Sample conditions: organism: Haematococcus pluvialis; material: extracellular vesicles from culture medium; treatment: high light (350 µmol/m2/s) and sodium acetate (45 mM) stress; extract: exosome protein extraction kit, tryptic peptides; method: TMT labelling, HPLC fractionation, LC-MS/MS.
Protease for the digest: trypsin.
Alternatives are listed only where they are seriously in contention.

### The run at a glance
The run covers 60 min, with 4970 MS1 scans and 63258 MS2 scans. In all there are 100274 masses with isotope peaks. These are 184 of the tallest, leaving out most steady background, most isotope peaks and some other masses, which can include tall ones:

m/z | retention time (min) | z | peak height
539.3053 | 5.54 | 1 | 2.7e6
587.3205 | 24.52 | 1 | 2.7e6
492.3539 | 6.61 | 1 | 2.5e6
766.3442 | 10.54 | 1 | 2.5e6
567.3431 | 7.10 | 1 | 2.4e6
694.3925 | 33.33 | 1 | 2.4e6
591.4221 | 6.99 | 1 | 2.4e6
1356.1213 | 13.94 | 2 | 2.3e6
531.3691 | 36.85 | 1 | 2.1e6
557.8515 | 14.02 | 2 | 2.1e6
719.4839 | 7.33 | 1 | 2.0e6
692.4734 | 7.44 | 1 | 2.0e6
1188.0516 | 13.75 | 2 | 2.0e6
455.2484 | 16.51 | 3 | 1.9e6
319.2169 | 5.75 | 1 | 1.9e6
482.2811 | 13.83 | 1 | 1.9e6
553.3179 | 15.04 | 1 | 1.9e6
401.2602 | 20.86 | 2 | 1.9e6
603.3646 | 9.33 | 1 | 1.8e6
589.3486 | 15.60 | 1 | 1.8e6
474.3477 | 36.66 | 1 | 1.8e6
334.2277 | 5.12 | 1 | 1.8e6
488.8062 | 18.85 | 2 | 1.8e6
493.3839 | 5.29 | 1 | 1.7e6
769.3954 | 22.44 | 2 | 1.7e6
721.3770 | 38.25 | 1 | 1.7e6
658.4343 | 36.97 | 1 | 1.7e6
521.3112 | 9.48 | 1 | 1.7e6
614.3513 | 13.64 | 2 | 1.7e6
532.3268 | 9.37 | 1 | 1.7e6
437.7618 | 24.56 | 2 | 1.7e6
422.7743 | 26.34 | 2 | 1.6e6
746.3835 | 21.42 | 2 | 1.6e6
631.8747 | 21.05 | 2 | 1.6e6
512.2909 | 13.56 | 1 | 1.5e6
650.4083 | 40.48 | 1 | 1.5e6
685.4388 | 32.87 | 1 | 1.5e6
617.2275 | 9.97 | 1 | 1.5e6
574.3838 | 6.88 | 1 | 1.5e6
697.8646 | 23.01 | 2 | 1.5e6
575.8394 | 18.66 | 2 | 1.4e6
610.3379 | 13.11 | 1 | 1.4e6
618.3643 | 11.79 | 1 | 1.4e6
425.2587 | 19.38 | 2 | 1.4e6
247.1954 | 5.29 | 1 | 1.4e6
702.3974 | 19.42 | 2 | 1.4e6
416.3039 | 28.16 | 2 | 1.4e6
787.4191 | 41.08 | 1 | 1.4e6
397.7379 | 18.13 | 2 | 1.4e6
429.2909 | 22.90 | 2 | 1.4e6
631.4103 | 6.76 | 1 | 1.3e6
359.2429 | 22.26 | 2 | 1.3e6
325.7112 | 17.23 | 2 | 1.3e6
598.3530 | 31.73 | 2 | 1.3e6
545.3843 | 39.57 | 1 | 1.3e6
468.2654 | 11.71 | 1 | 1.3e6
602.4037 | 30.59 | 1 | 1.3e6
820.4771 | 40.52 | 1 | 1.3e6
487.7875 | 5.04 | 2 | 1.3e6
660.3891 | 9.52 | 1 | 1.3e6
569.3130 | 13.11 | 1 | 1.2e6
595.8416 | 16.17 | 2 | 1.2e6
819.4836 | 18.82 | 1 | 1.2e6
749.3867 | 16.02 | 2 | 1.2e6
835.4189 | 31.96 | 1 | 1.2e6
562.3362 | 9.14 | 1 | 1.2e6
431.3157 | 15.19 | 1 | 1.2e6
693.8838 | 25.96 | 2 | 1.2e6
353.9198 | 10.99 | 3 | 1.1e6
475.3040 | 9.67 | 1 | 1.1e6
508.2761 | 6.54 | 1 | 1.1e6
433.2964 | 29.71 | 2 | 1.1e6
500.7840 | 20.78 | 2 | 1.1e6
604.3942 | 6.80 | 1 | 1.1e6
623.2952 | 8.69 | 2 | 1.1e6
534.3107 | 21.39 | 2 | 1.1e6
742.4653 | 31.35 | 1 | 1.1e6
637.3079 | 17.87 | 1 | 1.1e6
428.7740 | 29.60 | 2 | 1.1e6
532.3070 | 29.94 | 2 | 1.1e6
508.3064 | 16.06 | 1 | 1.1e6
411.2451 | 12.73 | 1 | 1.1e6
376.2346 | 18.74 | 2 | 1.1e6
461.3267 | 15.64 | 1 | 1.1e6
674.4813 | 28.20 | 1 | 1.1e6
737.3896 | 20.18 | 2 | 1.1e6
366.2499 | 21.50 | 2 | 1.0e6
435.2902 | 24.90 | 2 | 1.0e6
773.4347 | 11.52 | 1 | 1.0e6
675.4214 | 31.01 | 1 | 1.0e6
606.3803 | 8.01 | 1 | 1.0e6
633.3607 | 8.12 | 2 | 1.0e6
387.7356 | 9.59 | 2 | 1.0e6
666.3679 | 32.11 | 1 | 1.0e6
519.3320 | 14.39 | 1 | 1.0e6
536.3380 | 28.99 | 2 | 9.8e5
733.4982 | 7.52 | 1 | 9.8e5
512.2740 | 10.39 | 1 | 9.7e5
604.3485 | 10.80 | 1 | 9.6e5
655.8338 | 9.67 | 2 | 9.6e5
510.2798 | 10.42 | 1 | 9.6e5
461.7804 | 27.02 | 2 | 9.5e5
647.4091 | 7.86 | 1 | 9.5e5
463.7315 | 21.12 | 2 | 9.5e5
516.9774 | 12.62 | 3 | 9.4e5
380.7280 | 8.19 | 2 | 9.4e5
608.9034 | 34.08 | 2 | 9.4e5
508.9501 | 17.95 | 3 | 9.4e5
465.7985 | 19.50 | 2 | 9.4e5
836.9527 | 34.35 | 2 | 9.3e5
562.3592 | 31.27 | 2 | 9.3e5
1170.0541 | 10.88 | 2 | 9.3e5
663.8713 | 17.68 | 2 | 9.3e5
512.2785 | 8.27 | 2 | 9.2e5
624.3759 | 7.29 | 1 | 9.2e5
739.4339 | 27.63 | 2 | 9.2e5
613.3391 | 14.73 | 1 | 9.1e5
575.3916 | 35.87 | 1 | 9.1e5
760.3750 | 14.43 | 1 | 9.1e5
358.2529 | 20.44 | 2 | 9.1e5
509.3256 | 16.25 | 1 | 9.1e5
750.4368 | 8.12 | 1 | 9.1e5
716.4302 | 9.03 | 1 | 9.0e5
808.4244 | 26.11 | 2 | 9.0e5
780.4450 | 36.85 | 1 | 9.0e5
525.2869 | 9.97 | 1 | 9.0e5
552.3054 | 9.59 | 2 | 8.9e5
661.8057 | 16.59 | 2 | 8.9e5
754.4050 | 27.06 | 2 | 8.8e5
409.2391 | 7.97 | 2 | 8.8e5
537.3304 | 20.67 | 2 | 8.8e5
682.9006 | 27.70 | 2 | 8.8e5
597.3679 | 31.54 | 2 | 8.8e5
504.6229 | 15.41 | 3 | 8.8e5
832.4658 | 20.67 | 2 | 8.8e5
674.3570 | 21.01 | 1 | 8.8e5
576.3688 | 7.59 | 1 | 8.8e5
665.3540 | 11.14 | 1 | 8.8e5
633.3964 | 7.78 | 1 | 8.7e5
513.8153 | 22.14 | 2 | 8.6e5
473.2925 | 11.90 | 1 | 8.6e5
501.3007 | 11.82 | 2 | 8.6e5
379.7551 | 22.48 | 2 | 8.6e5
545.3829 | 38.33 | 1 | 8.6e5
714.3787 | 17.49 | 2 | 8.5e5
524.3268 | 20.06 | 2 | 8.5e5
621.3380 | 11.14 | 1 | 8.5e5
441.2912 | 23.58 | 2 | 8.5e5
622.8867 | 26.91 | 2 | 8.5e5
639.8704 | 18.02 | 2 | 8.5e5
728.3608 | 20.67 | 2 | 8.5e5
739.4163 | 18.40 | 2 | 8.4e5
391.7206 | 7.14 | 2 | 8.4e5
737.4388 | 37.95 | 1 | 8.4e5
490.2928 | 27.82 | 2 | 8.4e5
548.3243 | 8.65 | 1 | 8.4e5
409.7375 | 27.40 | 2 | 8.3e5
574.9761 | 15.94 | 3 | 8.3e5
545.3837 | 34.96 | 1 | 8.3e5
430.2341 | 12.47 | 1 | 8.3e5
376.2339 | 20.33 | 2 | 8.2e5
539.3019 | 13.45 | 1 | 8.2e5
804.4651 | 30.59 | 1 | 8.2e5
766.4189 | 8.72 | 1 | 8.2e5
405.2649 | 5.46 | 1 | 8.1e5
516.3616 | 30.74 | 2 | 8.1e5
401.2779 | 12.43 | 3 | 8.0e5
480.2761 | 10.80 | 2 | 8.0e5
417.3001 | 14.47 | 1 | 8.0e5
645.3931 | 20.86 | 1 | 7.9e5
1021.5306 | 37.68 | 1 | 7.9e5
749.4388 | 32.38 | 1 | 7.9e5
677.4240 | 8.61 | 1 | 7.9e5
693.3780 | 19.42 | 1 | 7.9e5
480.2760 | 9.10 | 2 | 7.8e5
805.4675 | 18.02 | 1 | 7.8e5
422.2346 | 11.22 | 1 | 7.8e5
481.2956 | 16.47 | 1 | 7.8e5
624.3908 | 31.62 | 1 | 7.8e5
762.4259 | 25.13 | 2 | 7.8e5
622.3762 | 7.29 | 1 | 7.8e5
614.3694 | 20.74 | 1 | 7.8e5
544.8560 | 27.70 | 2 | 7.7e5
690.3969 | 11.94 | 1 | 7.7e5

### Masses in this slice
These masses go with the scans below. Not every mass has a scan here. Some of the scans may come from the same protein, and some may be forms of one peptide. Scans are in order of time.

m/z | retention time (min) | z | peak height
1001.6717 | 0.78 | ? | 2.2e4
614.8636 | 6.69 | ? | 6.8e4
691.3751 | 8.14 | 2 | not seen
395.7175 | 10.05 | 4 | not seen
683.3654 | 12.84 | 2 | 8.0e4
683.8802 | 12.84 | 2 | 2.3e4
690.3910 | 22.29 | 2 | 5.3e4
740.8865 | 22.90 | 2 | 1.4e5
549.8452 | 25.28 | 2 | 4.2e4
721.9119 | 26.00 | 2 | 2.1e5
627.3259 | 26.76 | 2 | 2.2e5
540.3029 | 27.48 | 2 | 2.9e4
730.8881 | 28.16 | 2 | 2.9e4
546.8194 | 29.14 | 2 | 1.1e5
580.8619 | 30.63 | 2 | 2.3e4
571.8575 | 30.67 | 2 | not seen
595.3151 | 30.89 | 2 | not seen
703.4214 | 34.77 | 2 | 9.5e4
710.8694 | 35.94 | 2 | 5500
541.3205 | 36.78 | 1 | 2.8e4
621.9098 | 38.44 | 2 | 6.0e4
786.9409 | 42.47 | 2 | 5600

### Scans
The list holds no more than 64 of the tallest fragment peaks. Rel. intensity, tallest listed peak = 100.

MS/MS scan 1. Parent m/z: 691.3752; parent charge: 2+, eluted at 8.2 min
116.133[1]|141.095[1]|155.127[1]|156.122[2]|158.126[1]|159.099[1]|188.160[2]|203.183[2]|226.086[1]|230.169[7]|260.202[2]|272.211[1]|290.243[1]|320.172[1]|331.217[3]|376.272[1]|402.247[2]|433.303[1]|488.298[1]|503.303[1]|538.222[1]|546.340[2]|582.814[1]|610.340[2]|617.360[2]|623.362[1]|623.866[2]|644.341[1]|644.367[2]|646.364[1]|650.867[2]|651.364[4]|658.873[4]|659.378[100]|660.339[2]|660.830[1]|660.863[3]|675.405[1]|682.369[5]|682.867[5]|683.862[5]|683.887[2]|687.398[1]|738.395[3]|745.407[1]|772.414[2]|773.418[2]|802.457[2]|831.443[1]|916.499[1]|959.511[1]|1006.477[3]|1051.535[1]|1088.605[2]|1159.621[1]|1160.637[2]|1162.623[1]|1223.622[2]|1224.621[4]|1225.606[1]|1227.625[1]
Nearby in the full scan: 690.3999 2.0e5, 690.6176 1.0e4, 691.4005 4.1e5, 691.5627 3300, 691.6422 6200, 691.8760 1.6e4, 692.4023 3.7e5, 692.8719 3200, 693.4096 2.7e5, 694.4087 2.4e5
Possible identities:
* [+229.1629]-TANQQSM[+15.9949]K[+229.1629], probability 90%
Ion assignments: 230.169 is intact tag, 331.217 is b1, 376.272 is y1, 402.247 is b2, 488.298 is a3, 546.340 is y3-CH4SO, 610.340 is y3, 644.367 is b4, 659.378 is parent-CH4SO++, 682.369 is parent-H2O++, 682.867 is parent-NH3++, 738.395 is y4, 772.414 is b5, 802.457 is y5-CH4SO, 916.499 is y6-CH4SO, 1006.477 is b7, 1051.535 is y7

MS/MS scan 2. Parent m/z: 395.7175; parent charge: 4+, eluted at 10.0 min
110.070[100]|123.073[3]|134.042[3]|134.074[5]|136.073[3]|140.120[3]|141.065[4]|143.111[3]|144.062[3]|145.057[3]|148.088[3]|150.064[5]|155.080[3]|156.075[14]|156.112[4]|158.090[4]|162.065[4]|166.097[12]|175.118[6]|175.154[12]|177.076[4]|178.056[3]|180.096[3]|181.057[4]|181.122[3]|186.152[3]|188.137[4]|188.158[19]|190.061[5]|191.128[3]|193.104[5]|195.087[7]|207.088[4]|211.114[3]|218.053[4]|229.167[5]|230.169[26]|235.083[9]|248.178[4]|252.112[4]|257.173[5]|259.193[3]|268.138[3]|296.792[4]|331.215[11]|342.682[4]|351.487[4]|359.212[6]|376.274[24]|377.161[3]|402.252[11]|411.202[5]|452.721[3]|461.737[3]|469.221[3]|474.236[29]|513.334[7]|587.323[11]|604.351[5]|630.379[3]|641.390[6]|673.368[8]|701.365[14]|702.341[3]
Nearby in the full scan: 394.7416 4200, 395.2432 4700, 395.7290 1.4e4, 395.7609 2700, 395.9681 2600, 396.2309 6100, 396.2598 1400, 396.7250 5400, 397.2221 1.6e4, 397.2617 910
Possible identities:
* [+229.1629]-EDLNHTGAHK[+229.1629], probability 99%
Ion assignments: 110.070 is H immonium, 230.169 is intact tag, 257.173 is y2++, 331.215 is a1, 359.212 is b1, 376.274 is y1, 411.202 is b5-NH3++, 474.236 is b2, 513.334 is y2, 587.323 is b3, 641.390 is y4, 673.368 is a4, 701.365 is b4

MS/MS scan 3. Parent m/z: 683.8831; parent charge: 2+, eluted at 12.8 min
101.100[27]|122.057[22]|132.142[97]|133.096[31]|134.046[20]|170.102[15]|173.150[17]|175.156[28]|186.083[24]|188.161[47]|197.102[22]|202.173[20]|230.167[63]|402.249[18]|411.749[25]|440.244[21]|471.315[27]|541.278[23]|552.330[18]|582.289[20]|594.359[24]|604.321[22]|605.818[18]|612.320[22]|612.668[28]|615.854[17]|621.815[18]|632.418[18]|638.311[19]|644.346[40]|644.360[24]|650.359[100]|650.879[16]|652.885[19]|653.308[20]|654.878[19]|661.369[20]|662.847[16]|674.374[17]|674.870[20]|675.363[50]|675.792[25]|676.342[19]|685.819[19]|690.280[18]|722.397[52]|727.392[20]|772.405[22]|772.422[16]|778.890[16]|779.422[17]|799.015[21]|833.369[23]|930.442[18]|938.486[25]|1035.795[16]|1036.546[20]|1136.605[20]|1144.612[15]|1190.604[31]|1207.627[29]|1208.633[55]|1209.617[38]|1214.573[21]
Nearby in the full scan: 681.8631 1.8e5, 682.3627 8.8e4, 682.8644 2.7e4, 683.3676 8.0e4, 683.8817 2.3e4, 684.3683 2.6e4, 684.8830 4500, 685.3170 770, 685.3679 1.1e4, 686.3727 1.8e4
Possible identities: unidentified

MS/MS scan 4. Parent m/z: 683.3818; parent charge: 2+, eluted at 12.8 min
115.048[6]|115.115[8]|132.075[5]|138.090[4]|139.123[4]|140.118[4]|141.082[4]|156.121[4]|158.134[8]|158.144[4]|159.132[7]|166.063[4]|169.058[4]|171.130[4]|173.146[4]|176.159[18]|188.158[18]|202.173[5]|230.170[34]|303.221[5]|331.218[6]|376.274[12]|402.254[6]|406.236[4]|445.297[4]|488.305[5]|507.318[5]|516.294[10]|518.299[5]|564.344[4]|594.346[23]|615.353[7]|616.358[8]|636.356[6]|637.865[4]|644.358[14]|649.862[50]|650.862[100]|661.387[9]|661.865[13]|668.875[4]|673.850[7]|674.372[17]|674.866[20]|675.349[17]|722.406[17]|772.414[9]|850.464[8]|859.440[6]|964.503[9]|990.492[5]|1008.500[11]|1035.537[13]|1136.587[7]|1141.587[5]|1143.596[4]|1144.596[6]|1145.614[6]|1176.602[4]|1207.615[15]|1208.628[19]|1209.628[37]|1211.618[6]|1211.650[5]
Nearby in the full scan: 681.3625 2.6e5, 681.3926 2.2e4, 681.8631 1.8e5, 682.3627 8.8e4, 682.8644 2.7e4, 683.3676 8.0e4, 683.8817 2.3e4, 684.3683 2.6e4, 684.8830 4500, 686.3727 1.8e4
Relative to scan 1, the neutral mass is about 15.99 Da lighter. The peaks in common include that scan's b1, b2, b4, b5 and y1. Moved by the same mass: that scan's b7 to 990.492, y3 to 594.346, y4 to 722.406, y7 to 1035.537.
Possible identities:
* [+229.1629]-TANQQSMK[+229.1629], probability 99%
Ion assignments: 230.170 is intact tag, 303.221 is a1, 331.218 is b1, 376.274 is y1, 402.254 is b2, 488.305 is a3, 507.318 is y2, 516.294 is b3, 594.346 is y3, 616.358 is a4, 644.358 is b4, 674.372 is parent-H2O++, 674.866 is parent-NH3++, 722.406 is y4, 772.414 is b5, 850.464 is y5, 859.440 is b6, 964.503 is y6, 990.492 is b7, 1035.537 is y7

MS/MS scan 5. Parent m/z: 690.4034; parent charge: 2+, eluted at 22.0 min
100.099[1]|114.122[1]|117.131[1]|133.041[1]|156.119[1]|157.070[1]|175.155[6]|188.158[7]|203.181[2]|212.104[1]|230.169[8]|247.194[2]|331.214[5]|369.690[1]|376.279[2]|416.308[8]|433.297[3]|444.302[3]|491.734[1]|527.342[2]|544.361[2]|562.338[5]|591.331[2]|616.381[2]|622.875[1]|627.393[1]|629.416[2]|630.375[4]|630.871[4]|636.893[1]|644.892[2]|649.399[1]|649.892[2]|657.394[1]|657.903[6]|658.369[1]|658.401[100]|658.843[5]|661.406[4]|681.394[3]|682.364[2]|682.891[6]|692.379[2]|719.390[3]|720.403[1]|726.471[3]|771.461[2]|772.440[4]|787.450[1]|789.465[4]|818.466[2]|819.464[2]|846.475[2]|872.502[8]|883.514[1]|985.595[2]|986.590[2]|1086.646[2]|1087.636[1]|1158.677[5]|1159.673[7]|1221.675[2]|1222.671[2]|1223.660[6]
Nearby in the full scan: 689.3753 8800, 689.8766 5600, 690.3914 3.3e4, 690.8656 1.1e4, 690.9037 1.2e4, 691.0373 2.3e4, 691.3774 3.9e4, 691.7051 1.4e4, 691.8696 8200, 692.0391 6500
Possible identities:
* [+229.1629]-TIM[+15.9949]QVEGK[+229.1629], probability 99%
Ion assignments: 230.169 is intact tag, 331.214 is b1, 376.279 is y1, 416.308 is a2, 433.297 is y2, 444.302 is b2, 562.338 is y3, 591.331 is b3, 658.401 is parent-CH4SO++, 661.406 is y4, 681.394 is parent-H2O++, 719.390 is b4, 771.461 is y5-H2O, 772.440 is y5-NH3, 789.465 is y5, 818.466 is b5, 872.502 is y6-CH4SO

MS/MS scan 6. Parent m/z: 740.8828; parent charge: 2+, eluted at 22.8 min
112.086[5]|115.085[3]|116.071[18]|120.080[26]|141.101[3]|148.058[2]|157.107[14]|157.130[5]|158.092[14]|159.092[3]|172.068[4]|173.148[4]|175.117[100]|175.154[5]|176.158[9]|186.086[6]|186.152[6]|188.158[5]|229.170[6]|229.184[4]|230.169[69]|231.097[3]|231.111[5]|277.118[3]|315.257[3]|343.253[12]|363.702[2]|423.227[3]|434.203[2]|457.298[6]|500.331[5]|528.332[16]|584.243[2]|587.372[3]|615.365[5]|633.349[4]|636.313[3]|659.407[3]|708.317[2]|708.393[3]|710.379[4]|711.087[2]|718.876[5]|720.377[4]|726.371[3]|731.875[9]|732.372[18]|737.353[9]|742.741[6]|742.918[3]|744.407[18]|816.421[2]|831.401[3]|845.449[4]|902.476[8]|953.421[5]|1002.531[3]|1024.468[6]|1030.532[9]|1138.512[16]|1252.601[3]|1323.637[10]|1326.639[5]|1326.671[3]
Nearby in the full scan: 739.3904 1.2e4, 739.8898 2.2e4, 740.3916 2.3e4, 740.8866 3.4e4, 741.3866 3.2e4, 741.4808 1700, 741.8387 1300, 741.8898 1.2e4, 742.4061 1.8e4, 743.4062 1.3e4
Possible identities:
* [+229.1629]-INASETGQFER, probability 99%
Ion assignments: 112.086 is R-NH3 immonium, 120.080 is F immonium, 157.107 is y1-H2O, 158.092 is y1-NH3, 175.117 is y1, 186.086 is internal NA, 230.169 is intact tag, 231.097 is internal ET, 277.118 is internal FE, 315.257 is a1, 343.253 is b1, 434.203 is y3-NH3, 457.298 is b2, 500.331 is a3, 528.332 is b3, 587.372 is a4, 615.365 is b4, 636.313 is y5, 731.875 is parent-H2O++, 732.372 is parent-NH3++, 737.353 is y6, 744.407 is b5, 845.449 is b6, 902.476 is b7, 953.421 is y8, 1024.468 is y9, 1030.532 is b8, 1138.512 is y10

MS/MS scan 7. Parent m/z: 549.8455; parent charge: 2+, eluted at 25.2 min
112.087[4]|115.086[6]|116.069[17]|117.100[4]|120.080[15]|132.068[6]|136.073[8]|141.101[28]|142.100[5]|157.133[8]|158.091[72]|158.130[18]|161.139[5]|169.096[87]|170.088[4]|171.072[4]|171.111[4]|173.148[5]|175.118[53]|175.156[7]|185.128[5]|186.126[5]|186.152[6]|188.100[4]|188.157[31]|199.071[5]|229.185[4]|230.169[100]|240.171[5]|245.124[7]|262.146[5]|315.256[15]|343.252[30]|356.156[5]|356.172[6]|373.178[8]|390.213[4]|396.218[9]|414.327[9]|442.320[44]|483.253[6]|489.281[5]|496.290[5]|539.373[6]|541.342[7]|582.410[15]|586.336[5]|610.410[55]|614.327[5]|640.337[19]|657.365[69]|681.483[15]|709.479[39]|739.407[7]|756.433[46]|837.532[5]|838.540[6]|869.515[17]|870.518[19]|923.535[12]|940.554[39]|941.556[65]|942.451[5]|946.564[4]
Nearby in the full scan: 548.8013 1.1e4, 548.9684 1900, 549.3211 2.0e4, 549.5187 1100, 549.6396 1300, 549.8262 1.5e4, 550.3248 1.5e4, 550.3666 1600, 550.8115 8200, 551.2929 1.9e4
Possible identities:
* [+229.1629]-IVPAVQSR, probability 99%
Ion assignments: 112.087 is R-NH3 immonium, 141.101 is internal PA-CO, 158.091 is y1-NH3, 169.096 is internal PA, 171.111 is internal AV, 175.118 is y1, 230.169 is intact tag, 245.124 is y2-NH3, 315.256 is a1, 343.252 is b1, 373.178 is y3-NH3, 414.327 is a2, 442.320 is b2, 483.253 is internal PAVQS, 489.281 is y4, 539.373 is b3, 610.410 is b4, 640.337 is y6-NH3, 657.365 is y6, 681.483 is a5, 709.479 is b5, 739.407 is y7-NH3, 756.433 is y7, 837.532 is b6

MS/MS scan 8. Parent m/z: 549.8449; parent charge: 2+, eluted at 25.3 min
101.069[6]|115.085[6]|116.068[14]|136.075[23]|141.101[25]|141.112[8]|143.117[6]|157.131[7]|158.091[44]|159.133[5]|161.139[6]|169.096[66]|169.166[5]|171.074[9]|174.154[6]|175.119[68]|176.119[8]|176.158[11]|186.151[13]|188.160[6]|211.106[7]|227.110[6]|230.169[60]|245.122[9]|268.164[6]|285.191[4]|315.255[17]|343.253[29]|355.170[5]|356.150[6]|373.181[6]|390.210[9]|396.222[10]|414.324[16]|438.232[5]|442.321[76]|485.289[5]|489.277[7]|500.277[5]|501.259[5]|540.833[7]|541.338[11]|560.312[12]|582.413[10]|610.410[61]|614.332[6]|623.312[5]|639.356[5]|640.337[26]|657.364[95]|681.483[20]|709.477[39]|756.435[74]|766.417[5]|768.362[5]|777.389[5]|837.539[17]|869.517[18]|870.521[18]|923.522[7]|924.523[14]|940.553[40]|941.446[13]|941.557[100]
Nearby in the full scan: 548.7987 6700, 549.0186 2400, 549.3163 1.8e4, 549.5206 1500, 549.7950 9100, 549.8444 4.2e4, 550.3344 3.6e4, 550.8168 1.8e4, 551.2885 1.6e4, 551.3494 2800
Same precursor as scan 7 and at about the same time. Recurring here: scan 7's b2, b4, b5, b6, y1, y4, y6 and y7.
Possible identities:
* [+229.1629]-IVPAVQSR, probability 99%
Ion assignments: 101.069 is Q immonium, 141.101 is internal PA-CO, 158.091 is y1-NH3, 169.096 is internal PA, 175.119 is y1, 230.169 is intact tag, 245.122 is y2-NH3, 268.164 is internal VPA, 315.255 is a1, 343.253 is b1, 373.181 is y3-NH3, 390.210 is y3, 396.222 is internal PAVQ, 414.324 is a2, 442.321 is b2, 489.277 is y4, 540.833 is parent-H2O++, 560.312 is y5, 582.413 is a4, 610.410 is b4, 639.356 is y6-H2O, 640.337 is y6-NH3, 657.364 is y6, 681.483 is a5, 709.477 is b5, 756.435 is y7, 837.539 is b6

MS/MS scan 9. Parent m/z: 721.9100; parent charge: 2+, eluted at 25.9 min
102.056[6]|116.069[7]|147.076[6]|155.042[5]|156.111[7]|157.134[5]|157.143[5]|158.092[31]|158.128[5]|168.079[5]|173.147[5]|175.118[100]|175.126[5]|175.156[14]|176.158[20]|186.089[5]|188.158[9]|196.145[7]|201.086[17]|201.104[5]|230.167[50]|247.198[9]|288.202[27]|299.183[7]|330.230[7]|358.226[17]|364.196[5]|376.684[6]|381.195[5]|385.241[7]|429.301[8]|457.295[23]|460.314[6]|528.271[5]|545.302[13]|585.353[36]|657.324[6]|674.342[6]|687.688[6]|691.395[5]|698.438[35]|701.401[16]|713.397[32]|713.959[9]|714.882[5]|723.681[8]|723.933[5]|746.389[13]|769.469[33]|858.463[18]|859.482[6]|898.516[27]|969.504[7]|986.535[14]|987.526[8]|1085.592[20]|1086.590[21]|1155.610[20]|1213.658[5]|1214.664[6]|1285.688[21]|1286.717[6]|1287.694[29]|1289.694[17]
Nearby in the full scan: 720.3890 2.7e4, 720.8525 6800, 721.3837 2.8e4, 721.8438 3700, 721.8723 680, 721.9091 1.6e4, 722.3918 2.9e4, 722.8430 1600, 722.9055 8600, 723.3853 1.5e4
Possible identities:
* [+229.1629]-QVQLAEQEIR, probability 99%
Ion assignments: 102.056 is E immonium, 158.092 is y1-NH3, 175.118 is y1, 201.086 is internal AE, 230.167 is intact tag, 288.202 is y2, 330.230 is a1, 358.226 is b1, 429.301 is a2, 457.295 is b2, 528.271 is y4-NH3, 545.302 is y4, 585.353 is b3, 657.324 is y5-NH3, 674.342 is y5, 698.438 is b4, 713.397 is parent-NH3++, 769.469 is b5, 858.463 is y7, 898.516 is b6, 969.504 is y8-NH3, 1085.592 is y9, 1086.590 is y9 isotope, 1155.610 is b8

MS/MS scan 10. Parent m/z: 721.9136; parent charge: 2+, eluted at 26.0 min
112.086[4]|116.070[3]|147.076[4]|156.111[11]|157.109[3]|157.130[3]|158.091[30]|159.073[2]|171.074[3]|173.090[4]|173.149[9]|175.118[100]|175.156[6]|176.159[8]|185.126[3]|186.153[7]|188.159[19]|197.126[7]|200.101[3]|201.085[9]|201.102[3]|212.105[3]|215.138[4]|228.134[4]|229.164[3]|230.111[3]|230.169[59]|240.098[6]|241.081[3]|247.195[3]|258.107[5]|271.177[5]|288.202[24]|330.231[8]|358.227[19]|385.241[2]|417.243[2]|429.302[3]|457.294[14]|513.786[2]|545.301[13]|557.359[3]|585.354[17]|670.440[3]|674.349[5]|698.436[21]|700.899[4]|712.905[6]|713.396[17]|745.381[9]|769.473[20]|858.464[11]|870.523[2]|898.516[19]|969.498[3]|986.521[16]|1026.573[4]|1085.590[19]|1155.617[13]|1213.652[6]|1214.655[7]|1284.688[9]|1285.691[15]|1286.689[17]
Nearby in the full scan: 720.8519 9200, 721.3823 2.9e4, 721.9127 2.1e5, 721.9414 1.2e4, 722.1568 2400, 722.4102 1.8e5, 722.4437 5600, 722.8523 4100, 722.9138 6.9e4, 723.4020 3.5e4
Same precursor as scan 9 and at about the same time. The peaks in common include that scan's b6, b8, y1, y2, y4, y5, y7 and y9.
Possible identities:
* [+229.1629]-QVQLAEQEIR, probability 99%
Ion assignments: 112.086 is R-NH3 immonium, 157.109 is y1-H2O, 158.091 is y1-NH3, 173.090 is internal AE-CO, 175.118 is y1, 185.126 is internal LA, 201.085 is internal AE, 228.134 is internal VQ, 230.111 is internal EQ-CO, 230.169 is intact tag, 240.098 is internal EQ-H2O, 258.107 is internal EQ, 271.177 is y2-NH3, 288.202 is y2, 330.231 is a1, 358.227 is b1, 417.243 is y3, 429.302 is a2, 457.294 is b2, 545.301 is y4, 557.359 is a3, 585.354 is b3, 670.440 is a4, 674.349 is y5, 698.436 is b4, 712.905 is parent-H2O++, 713.396 is parent-NH3++, 745.381 is y6, 769.473 is b5, 858.464 is y7, 870.523 is a6, 898.516 is b6, 969.498 is y8-NH3, 986.521 is y8, 1026.573 is b7, 1085.590 is y9, 1155.617 is b8

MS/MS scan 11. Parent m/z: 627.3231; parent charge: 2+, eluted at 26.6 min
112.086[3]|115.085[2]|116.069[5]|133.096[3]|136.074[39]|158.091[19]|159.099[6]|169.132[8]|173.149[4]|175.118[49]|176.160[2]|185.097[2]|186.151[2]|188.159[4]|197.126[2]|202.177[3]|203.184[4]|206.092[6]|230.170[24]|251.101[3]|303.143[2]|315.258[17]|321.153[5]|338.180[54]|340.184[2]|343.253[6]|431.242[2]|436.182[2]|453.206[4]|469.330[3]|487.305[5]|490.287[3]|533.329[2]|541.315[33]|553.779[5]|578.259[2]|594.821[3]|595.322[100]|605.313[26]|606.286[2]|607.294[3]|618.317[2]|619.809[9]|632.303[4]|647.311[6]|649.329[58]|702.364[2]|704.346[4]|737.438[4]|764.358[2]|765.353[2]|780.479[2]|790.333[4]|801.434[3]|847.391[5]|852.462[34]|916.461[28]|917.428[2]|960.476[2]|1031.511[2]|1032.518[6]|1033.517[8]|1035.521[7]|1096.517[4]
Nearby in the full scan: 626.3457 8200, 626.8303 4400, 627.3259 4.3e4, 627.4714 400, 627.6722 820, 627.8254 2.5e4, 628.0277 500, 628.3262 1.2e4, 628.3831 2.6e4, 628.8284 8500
Possible identities:
* [+229.1629]-IM[+15.9949]DPVDYR, probability 99%
Ion assignments: 112.086 is R-NH3 immonium, 136.074 is Y immonium, 158.091 is y1-NH3, 169.132 is internal PV-CO, 175.118 is y1, 197.126 is internal PV, 230.170 is intact tag, 315.258 is a1, 321.153 is y2-NH3, 338.180 is y2, 343.253 is b1, 436.182 is y3-NH3, 453.206 is y3, 490.287 is b2, 541.315 is b3-CH4SO, 595.322 is parent-CH4SO++, 605.313 is b3, 618.317 is parent-H2O++, 632.303 is y5-NH3, 649.329 is y5, 702.364 is b4, 737.438 is b5-CH4SO, 764.358 is y6, 801.434 is b5, 847.391 is y7-CH4SO, 852.462 is b6-CH4SO, 916.461 is b6

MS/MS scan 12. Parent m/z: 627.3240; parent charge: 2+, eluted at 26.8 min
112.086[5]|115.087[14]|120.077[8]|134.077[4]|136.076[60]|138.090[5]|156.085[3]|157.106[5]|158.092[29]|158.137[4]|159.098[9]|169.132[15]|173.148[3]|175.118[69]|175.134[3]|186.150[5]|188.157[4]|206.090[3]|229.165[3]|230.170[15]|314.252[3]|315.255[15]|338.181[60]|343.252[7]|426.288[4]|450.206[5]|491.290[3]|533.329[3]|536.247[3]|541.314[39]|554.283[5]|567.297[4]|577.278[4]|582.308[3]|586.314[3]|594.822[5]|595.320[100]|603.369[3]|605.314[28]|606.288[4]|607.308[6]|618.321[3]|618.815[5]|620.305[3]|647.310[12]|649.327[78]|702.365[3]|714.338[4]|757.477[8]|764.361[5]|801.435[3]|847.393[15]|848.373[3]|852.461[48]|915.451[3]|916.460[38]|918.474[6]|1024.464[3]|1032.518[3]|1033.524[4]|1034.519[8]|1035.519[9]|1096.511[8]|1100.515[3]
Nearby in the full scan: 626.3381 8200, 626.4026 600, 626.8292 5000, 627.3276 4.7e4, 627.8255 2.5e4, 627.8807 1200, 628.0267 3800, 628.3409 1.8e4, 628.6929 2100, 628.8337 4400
Same precursor as scan 11 and at about the same time. Shared peaks include that scan's b1, b3, b4, b5, b6, y1, y2 and y5.
Possible identities:
* [+229.1629]-IM[+15.9949]DPVDYR, probability 99%
Ion assignments: 112.086 is R-NH3 immonium, 136.076 is Y immonium, 157.106 is y1-H2O, 158.092 is y1-NH3, 175.118 is y1, 230.170 is intact tag, 315.255 is a1, 338.181 is y2, 343.252 is b1, 426.288 is b2-CH4SO, 541.314 is b3-CH4SO, 595.320 is parent-CH4SO++, 605.314 is b3, 618.321 is parent-H2O++, 649.327 is y5, 702.365 is b4, 801.435 is b5, 847.393 is y7-CH4SO, 852.461 is b6-CH4SO, 916.460 is b6

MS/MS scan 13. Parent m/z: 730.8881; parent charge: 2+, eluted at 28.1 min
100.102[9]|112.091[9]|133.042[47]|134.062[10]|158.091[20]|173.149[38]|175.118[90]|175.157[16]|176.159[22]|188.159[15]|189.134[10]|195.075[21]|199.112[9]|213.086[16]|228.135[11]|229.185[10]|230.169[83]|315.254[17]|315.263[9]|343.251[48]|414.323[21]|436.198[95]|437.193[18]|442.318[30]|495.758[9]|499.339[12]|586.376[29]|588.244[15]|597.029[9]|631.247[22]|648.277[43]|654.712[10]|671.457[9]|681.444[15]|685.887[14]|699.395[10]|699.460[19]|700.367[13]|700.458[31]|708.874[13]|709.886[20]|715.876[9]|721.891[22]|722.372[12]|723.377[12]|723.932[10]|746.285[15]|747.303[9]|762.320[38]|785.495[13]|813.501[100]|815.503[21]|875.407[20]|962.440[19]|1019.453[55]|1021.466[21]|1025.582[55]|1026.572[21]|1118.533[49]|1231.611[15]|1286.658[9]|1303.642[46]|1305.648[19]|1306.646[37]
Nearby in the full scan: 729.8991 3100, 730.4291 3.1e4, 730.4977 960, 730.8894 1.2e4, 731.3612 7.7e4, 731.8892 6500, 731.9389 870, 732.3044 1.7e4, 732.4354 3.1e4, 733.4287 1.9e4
Possible identities:
* [+229.1629]-IVGSINPDC[+57.0215]TR, probability 99%
Ion assignments: 133.042 is C(cam) immonium, 158.091 is y1-NH3, 175.118 is y1, 213.086 is internal PD, 228.135 is internal IN, 230.169 is intact tag, 315.263 is a1, 343.251 is b1, 414.323 is a2, 436.198 is y3, 442.318 is b2, 499.339 is b3, 586.376 is b4, 631.247 is y5-NH3, 648.277 is y5, 681.444 is b5-H2O, 699.460 is b5, 721.891 is parent-H2O++, 722.372 is parent-NH3++, 762.320 is y6, 813.501 is b6, 875.407 is y7, 962.440 is y8, 1019.453 is y9, 1025.582 is b8, 1118.533 is y10, 1286.658 is b10

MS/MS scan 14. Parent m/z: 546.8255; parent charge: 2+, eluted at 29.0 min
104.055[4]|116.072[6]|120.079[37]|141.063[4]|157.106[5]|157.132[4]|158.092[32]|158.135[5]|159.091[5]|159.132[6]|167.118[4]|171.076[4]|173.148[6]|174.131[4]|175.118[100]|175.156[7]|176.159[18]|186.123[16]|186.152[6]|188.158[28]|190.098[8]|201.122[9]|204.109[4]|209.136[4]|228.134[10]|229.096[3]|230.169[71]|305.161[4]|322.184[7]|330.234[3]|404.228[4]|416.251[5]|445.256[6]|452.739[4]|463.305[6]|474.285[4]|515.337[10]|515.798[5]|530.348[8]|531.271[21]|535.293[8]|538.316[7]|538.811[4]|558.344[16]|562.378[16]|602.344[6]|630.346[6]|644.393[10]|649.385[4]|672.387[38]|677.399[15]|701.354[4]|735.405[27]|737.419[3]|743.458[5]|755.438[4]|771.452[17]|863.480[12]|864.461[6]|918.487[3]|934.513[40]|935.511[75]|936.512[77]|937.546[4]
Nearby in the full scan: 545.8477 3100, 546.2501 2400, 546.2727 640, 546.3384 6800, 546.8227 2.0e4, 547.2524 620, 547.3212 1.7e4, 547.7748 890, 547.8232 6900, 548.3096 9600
Possible identities:
* [+229.1629]-QSLNVFR, probability 90%
Ion assignments: 120.079 is F immonium, 157.106 is y1-H2O, 158.092 is y1-NH3, 175.118 is y1, 230.169 is intact tag, 305.161 is y2-NH3, 322.184 is y2, 330.234 is a1, 404.228 is y3-NH3, 445.256 is b2, 530.348 is a3, 535.293 is y4, 538.316 is parent-NH3++, 558.344 is b3, 672.387 is b4, 735.405 is y6, 743.458 is a5, 771.452 is b5

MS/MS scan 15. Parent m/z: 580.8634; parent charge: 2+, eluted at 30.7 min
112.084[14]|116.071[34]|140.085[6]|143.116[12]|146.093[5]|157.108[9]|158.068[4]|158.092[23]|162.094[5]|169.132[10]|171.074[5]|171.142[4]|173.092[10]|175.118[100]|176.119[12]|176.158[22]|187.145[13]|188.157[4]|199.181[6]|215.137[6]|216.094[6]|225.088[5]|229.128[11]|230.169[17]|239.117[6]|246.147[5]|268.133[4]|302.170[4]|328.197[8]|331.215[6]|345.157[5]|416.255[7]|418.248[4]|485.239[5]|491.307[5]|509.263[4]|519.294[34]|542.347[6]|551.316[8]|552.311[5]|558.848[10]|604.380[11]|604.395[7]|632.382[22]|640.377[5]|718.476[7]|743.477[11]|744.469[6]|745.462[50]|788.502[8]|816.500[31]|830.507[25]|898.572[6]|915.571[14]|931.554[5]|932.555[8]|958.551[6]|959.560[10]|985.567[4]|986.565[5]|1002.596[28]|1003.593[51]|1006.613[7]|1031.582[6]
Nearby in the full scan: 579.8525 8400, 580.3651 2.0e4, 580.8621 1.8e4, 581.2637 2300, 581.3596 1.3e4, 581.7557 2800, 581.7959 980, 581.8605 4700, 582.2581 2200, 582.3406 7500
Possible identities:
* [+229.1629]-TSTILAVAR, probability 99%
Ion assignments: 157.108 is y1-H2O, 158.092 is y1-NH3, 175.118 is y1, 176.119 is y1 isotope, 187.145 is internal TI-CO, 215.137 is internal TI, 229.128 is y2-NH3, 230.169 is intact tag, 302.170 is internal STI, 328.197 is y3-NH3, 331.215 is b1, 416.255 is y4, 418.248 is b2, 491.307 is a3, 519.294 is b3, 604.380 is a4, 632.382 is b4, 743.477 is y7, 745.462 is b5, 788.502 is a6, 816.500 is b6, 830.507 is y8, 915.571 is b7

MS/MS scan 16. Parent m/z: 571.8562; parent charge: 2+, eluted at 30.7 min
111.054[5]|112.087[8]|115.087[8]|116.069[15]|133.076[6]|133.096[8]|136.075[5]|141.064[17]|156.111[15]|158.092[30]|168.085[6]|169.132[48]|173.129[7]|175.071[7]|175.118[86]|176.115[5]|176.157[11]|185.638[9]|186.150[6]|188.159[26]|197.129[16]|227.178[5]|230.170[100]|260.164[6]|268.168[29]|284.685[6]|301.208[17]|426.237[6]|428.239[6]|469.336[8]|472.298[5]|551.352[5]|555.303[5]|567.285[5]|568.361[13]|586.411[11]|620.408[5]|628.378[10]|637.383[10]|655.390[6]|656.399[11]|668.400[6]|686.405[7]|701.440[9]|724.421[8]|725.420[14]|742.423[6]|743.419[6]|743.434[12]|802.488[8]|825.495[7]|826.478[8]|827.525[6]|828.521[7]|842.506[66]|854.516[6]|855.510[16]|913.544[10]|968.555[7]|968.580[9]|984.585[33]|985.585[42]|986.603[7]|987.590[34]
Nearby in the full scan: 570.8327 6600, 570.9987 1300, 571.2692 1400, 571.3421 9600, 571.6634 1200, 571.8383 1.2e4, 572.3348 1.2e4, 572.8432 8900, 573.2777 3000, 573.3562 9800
Possible identities:
* [+229.1629]-APVASSILR, probability 80%
Ion assignments: 112.087 is R-NH3 immonium, 158.092 is y1-NH3, 175.118 is y1, 230.170 is intact tag, 301.208 is b1, 469.336 is a3, 568.361 is b4, 628.378 is y6-H2O, 637.383 is b5-H2O, 655.390 is b5, 724.421 is b6-H2O, 742.423 is b6, 842.506 is y8, 855.510 is b7, 968.580 is b8

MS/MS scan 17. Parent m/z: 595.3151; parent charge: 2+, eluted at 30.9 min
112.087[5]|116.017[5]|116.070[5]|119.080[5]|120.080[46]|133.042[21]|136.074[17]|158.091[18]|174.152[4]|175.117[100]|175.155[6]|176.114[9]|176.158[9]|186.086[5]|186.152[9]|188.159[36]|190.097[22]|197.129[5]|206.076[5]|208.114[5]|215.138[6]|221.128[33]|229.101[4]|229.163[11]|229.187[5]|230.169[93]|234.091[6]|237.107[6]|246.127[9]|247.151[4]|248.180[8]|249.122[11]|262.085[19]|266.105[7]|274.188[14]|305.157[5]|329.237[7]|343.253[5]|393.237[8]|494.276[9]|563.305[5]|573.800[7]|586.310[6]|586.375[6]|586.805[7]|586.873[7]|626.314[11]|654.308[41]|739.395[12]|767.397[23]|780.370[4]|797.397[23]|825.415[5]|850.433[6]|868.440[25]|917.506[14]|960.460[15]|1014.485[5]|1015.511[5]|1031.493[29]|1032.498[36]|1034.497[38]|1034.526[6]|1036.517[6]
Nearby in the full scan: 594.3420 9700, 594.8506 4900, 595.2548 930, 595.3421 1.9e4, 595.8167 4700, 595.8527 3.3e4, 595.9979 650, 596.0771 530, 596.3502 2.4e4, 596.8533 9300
Possible identities:
* [+229.1629]-YTC[+57.0215]ITFR, probability 70%
Ion assignments: 112.087 is R-NH3 immonium, 120.080 is F immonium, 133.042 is C(cam) immonium, 136.074 is Y immonium, 158.091 is y1-NH3, 175.117 is y1, 230.169 is intact tag, 305.157 is y2-NH3, 393.237 is b1, 494.276 is b2, 586.310 is parent-H2O++, 586.805 is parent-NH3++, 626.314 is a3, 654.308 is b3, 739.395 is a4, 767.397 is b4, 780.370 is y6-NH3, 797.397 is y6, 850.433 is b5-H2O, 868.440 is b5, 1015.511 is b6

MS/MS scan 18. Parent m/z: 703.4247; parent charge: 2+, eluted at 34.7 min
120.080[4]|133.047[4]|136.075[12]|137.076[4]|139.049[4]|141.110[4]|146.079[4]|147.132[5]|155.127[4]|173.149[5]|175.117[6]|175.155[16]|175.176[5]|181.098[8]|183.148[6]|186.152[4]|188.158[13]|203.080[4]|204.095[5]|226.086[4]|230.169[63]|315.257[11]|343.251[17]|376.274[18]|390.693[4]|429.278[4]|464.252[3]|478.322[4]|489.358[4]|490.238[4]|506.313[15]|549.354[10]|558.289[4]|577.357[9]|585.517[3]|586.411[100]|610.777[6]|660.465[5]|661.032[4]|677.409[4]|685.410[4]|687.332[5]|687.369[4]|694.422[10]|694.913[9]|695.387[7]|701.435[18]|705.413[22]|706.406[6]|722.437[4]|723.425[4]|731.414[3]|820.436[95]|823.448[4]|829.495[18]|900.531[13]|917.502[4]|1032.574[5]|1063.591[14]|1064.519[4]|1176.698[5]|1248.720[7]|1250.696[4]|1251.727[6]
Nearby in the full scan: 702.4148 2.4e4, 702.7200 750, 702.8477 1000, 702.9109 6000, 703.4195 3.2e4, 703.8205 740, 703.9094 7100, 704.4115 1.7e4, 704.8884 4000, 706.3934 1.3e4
Possible identities:
* [+229.1629]-IYAQDPLK[+229.1629], probability 99%
Ion assignments: 136.075 is Y immonium, 230.169 is intact tag, 315.257 is a1, 343.251 is b1, 376.274 is y1, 478.322 is a2, 489.358 is y2, 506.313 is b2, 549.354 is a3, 577.357 is b3, 586.411 is y3, 694.422 is parent-H2O++, 694.913 is parent-NH3++, 701.435 is y4, 705.413 is b4, 820.436 is b5, 829.495 is y5, 900.531 is y6, 917.502 is b6, 1063.591 is y7

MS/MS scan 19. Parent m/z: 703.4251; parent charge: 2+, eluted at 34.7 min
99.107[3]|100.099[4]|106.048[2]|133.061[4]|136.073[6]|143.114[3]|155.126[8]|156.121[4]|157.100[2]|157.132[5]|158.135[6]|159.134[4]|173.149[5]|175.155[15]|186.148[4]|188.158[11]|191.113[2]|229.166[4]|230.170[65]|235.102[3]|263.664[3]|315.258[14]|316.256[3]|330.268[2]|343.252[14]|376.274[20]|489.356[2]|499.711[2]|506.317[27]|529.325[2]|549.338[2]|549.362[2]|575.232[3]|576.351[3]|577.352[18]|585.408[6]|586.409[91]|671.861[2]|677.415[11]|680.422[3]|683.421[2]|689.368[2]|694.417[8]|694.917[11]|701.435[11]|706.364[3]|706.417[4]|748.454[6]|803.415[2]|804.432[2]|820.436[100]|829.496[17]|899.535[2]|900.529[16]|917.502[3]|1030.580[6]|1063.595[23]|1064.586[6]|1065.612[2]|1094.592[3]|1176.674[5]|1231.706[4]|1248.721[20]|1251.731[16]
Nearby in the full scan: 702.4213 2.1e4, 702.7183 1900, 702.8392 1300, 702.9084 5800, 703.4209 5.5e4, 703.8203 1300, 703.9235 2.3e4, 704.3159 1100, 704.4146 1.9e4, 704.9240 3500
The same precursor as scan 18 and at about the same time. Shared peaks include that scan's b5, y1, y2, y3, y4, y5, y6 and y7.
Possible identities:
* [+229.1629]-IYAQDPLK[+229.1629], probability 99%
Ion assignments: 136.073 is Y immonium, 230.170 is intact tag, 315.258 is a1, 343.252 is b1, 376.274 is y1, 489.356 is y2, 506.317 is b2, 549.362 is a3, 577.352 is b3, 586.409 is y3, 683.421 is y4-H2O, 694.417 is parent-H2O++, 694.917 is parent-NH3++, 701.435 is y4, 803.415 is b5-NH3, 820.436 is b5, 829.496 is y5, 900.529 is y6, 1030.580 is b7, 1063.595 is y7

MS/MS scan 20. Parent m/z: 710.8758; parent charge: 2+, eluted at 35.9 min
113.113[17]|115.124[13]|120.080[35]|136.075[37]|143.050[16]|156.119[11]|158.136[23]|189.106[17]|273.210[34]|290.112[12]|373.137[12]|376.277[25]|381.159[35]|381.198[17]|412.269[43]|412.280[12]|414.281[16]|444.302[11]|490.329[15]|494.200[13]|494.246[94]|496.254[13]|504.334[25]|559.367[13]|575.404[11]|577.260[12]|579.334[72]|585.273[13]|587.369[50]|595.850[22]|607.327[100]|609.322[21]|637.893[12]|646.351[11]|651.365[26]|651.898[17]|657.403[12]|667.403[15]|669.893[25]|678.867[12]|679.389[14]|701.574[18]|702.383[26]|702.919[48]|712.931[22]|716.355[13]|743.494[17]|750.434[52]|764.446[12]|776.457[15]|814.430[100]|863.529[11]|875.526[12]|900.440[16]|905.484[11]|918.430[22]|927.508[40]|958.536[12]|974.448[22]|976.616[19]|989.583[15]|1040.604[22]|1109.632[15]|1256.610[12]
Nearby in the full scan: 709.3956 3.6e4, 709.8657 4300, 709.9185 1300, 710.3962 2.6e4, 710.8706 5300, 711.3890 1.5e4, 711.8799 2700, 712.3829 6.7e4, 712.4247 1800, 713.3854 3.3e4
Possible identities:
* [+229.1629]-C[+47.9847]IIYM[+15.9949]GAK[+229.1629], probability 90%
Ion assignments: 136.075 is Y immonium, 376.277 is y1, 381.159 is b1, 494.246 is b2, 504.334 is y3, 579.334 is a3, 587.369 is y4-CH4SO, 607.327 is b3, 651.365 is y4, 750.434 is y5-CH4SO, 814.430 is y5, 927.508 is y6, 974.448 is b6, 1040.604 is y7

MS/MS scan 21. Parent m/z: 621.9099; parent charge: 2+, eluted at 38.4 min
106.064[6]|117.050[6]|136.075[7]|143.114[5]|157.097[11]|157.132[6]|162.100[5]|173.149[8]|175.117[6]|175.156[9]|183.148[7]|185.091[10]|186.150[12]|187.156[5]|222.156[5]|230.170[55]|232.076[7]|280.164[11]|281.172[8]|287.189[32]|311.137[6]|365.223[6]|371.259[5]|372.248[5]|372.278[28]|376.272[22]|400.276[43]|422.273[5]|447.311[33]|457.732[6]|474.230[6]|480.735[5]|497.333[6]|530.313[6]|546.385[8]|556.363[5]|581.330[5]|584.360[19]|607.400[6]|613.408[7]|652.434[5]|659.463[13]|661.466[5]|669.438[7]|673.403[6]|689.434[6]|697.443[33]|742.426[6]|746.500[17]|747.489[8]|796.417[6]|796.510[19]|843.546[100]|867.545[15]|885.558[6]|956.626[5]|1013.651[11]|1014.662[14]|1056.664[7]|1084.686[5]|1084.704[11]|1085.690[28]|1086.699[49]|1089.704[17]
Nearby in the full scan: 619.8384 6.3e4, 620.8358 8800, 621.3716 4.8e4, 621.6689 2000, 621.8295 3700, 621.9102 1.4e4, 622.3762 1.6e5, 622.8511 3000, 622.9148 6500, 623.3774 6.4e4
Possible identities:
* [+229.1629]-GLPSLVAK[+229.1629], probability 99%
Ion assignments: 157.097 is internal PS-CO, 185.091 is internal PS, 230.170 is intact tag, 287.189 is b1, 372.278 is a2, 376.272 is y1, 400.276 is b2, 422.273 is y6++, 447.311 is y2, 497.333 is b3, 546.385 is y3, 556.363 is a4, 584.360 is b4, 613.408 is parent-NH3++, 659.463 is y4, 697.443 is b5, 746.500 is y5, 796.510 is b6, 843.546 is y6, 867.545 is b7, 956.626 is y7

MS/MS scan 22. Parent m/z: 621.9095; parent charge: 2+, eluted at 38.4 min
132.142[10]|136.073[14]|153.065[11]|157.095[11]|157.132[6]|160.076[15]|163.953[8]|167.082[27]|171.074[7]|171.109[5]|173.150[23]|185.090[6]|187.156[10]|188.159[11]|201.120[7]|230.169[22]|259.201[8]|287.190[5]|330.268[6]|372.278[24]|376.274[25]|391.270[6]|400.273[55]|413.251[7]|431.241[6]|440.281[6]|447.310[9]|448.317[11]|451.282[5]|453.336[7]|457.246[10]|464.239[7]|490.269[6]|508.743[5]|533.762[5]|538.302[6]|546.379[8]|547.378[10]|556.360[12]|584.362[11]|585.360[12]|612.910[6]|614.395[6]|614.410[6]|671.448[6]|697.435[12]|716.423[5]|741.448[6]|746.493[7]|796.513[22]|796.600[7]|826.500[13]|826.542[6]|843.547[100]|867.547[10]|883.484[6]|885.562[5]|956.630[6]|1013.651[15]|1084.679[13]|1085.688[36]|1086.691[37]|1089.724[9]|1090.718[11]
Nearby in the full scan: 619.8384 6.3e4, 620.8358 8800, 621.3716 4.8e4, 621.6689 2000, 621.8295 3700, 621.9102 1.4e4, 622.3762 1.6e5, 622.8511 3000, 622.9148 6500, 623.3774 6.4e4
The same precursor as scan 21 and at about the same time. Shared peaks include that scan's b6, b7, y1, y2, y3, y5, y6 and y7.
Possible identities:
* [+229.1629]-GLPSLVAK[+229.1629], probability 99%
Ion assignments: 230.169 is intact tag, 287.190 is b1, 372.278 is a2, 376.274 is y1, 400.273 is b2, 447.310 is y2, 546.379 is y3, 556.360 is a4, 584.362 is b4, 612.910 is parent-H2O++, 697.435 is b5, 746.493 is y5, 796.513 is b6, 843.547 is y6, 867.547 is b7, 956.630 is y7

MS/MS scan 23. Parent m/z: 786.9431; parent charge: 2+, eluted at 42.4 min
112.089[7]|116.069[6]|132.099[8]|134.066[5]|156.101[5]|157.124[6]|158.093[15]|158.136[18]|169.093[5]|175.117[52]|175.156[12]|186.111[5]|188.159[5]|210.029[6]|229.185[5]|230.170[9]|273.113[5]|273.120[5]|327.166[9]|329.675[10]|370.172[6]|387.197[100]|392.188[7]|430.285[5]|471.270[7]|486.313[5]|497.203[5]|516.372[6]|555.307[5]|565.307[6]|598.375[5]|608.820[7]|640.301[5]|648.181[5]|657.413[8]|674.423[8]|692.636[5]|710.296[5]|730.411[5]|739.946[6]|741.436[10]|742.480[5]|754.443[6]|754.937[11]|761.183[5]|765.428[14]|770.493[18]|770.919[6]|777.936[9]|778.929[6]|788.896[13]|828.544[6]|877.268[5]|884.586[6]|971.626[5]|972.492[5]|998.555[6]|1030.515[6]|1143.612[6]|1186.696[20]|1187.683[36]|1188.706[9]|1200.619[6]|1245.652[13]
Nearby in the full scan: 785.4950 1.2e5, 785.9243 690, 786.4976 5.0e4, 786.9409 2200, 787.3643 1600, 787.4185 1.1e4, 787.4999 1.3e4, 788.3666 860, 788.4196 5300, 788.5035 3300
Possible identities:
* [+229.1629]-VTINLLSTDPDR, probability 99%
Ion assignments: 158.093 is y1-NH3, 175.117 is y1, 230.170 is intact tag, 273.120 is y2-NH3, 370.172 is y3-NH3, 387.197 is y3, 430.285 is b2, 657.413 is b4, 770.493 is b5, 777.936 is parent-H2O++, 1030.515 is y9, 1143.612 is y10, 1186.696 is b9

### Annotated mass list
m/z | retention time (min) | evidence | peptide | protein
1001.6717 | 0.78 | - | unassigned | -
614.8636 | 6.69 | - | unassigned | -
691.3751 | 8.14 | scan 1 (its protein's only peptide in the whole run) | [+229.1629]-TANQQSM[+15.9949]K[+229.1629] | rpl20 (rests on one peptide)
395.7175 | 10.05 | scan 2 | [+229.1629]-EDLNHTGAHK[+229.1629] | Tryptophan synthase (A0A699ZU41)
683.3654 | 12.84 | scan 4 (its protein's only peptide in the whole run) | [+229.1629]-TANQQSMK[+229.1629] | rpl20 (rests on one peptide)
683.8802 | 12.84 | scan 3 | unassigned | -
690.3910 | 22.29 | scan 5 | [+229.1629]-TIM[+15.9949]QVEGK[+229.1629] | Uncharacterized protein (A0A699YZD9)
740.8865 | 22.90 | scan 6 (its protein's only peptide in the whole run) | [+229.1629]-INASETGQFER | Iron-sulfur cluster assembly protein (A0A699ZF05) (rests on one peptide)
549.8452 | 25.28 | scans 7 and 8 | [+229.1629]-IVPAVQSR | AAA domain-containing protein (A0A699ZAP5)
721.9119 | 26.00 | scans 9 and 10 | [+229.1629]-QVQLAEQEIR | Serine/threonine-protein phosphatase (A0A699YJ20)
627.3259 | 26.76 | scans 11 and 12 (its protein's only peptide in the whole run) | [+229.1629]-IM[+15.9949]DPVDYR | Uncharacterized protein (A0A699YSF4) (rests on one peptide)
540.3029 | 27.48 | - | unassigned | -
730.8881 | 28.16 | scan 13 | [+229.1629]-IVGSINPDC[+57.0215]TR | Piwi domain-containing protein (A0A6A0A453)
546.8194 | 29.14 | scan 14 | [+229.1629]-QSLNVFR | Tryptophan synthase (A0A699ZU41)
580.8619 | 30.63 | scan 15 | [+229.1629]-TSTILAVAR | AAA domain-containing protein (A0A699ZAP5)
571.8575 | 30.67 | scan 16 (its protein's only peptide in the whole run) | [+229.1629]-APVASSILR (uncertain) | Uncharacterized protein (A0A699YQ32), if the peptide is right (rests on one peptide)
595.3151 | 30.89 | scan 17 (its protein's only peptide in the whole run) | [+229.1629]-YTC[+57.0215]ITFR (uncertain) | Pherophorin domain-containing protein (A0A6A0ACE8), if the peptide is right (rests on one peptide)
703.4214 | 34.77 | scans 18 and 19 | [+229.1629]-IYAQDPLK[+229.1629] | Piwi domain-containing protein (A0A6A0A453)
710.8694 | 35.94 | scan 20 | [+229.1629]-C[+47.9847]IIYM[+15.9949]GAK[+229.1629] | Tryptophan synthase (A0A699ZU41)
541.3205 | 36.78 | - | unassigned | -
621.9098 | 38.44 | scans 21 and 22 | [+229.1629]-GLPSLVAK[+229.1629] | Uncharacterized protein (A0A699YZD9)
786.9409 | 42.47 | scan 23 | [+229.1629]-VTINLLSTDPDR | Uncharacterized protein (A0A699ZEJ4)

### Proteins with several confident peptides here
- Scans 2, 14 and 20: 3 peptides of Tryptophan synthase (HaLaN_20681, A0A699ZU41, Haematococcus lacustris). These scans cover residues 171-180, 223-230 and 235-241 of its 485 residues.
- Scans 5, 21 and 22: 2 peptides of Uncharacterized protein (HaLaN_11071, A0A699YZD9, Haematococcus lacustris). These scans cover residues 26-33 and 35-42 of its 170 residues.
- Scans 7, 8 and 15: 2 peptides of AAA domain-containing protein (HaLaN_12573, A0A699ZAP5, Haematococcus lacustris). These scans cover residues 79-87 and 172-179 of its 385 residues.
- Scans 13, 18 and 19: 2 peptides of Piwi domain-containing protein (HaLaN_25639, A0A6A0A453, Haematococcus lacustris). These scans cover residues 176-186 and 191-198 of its 350 residues.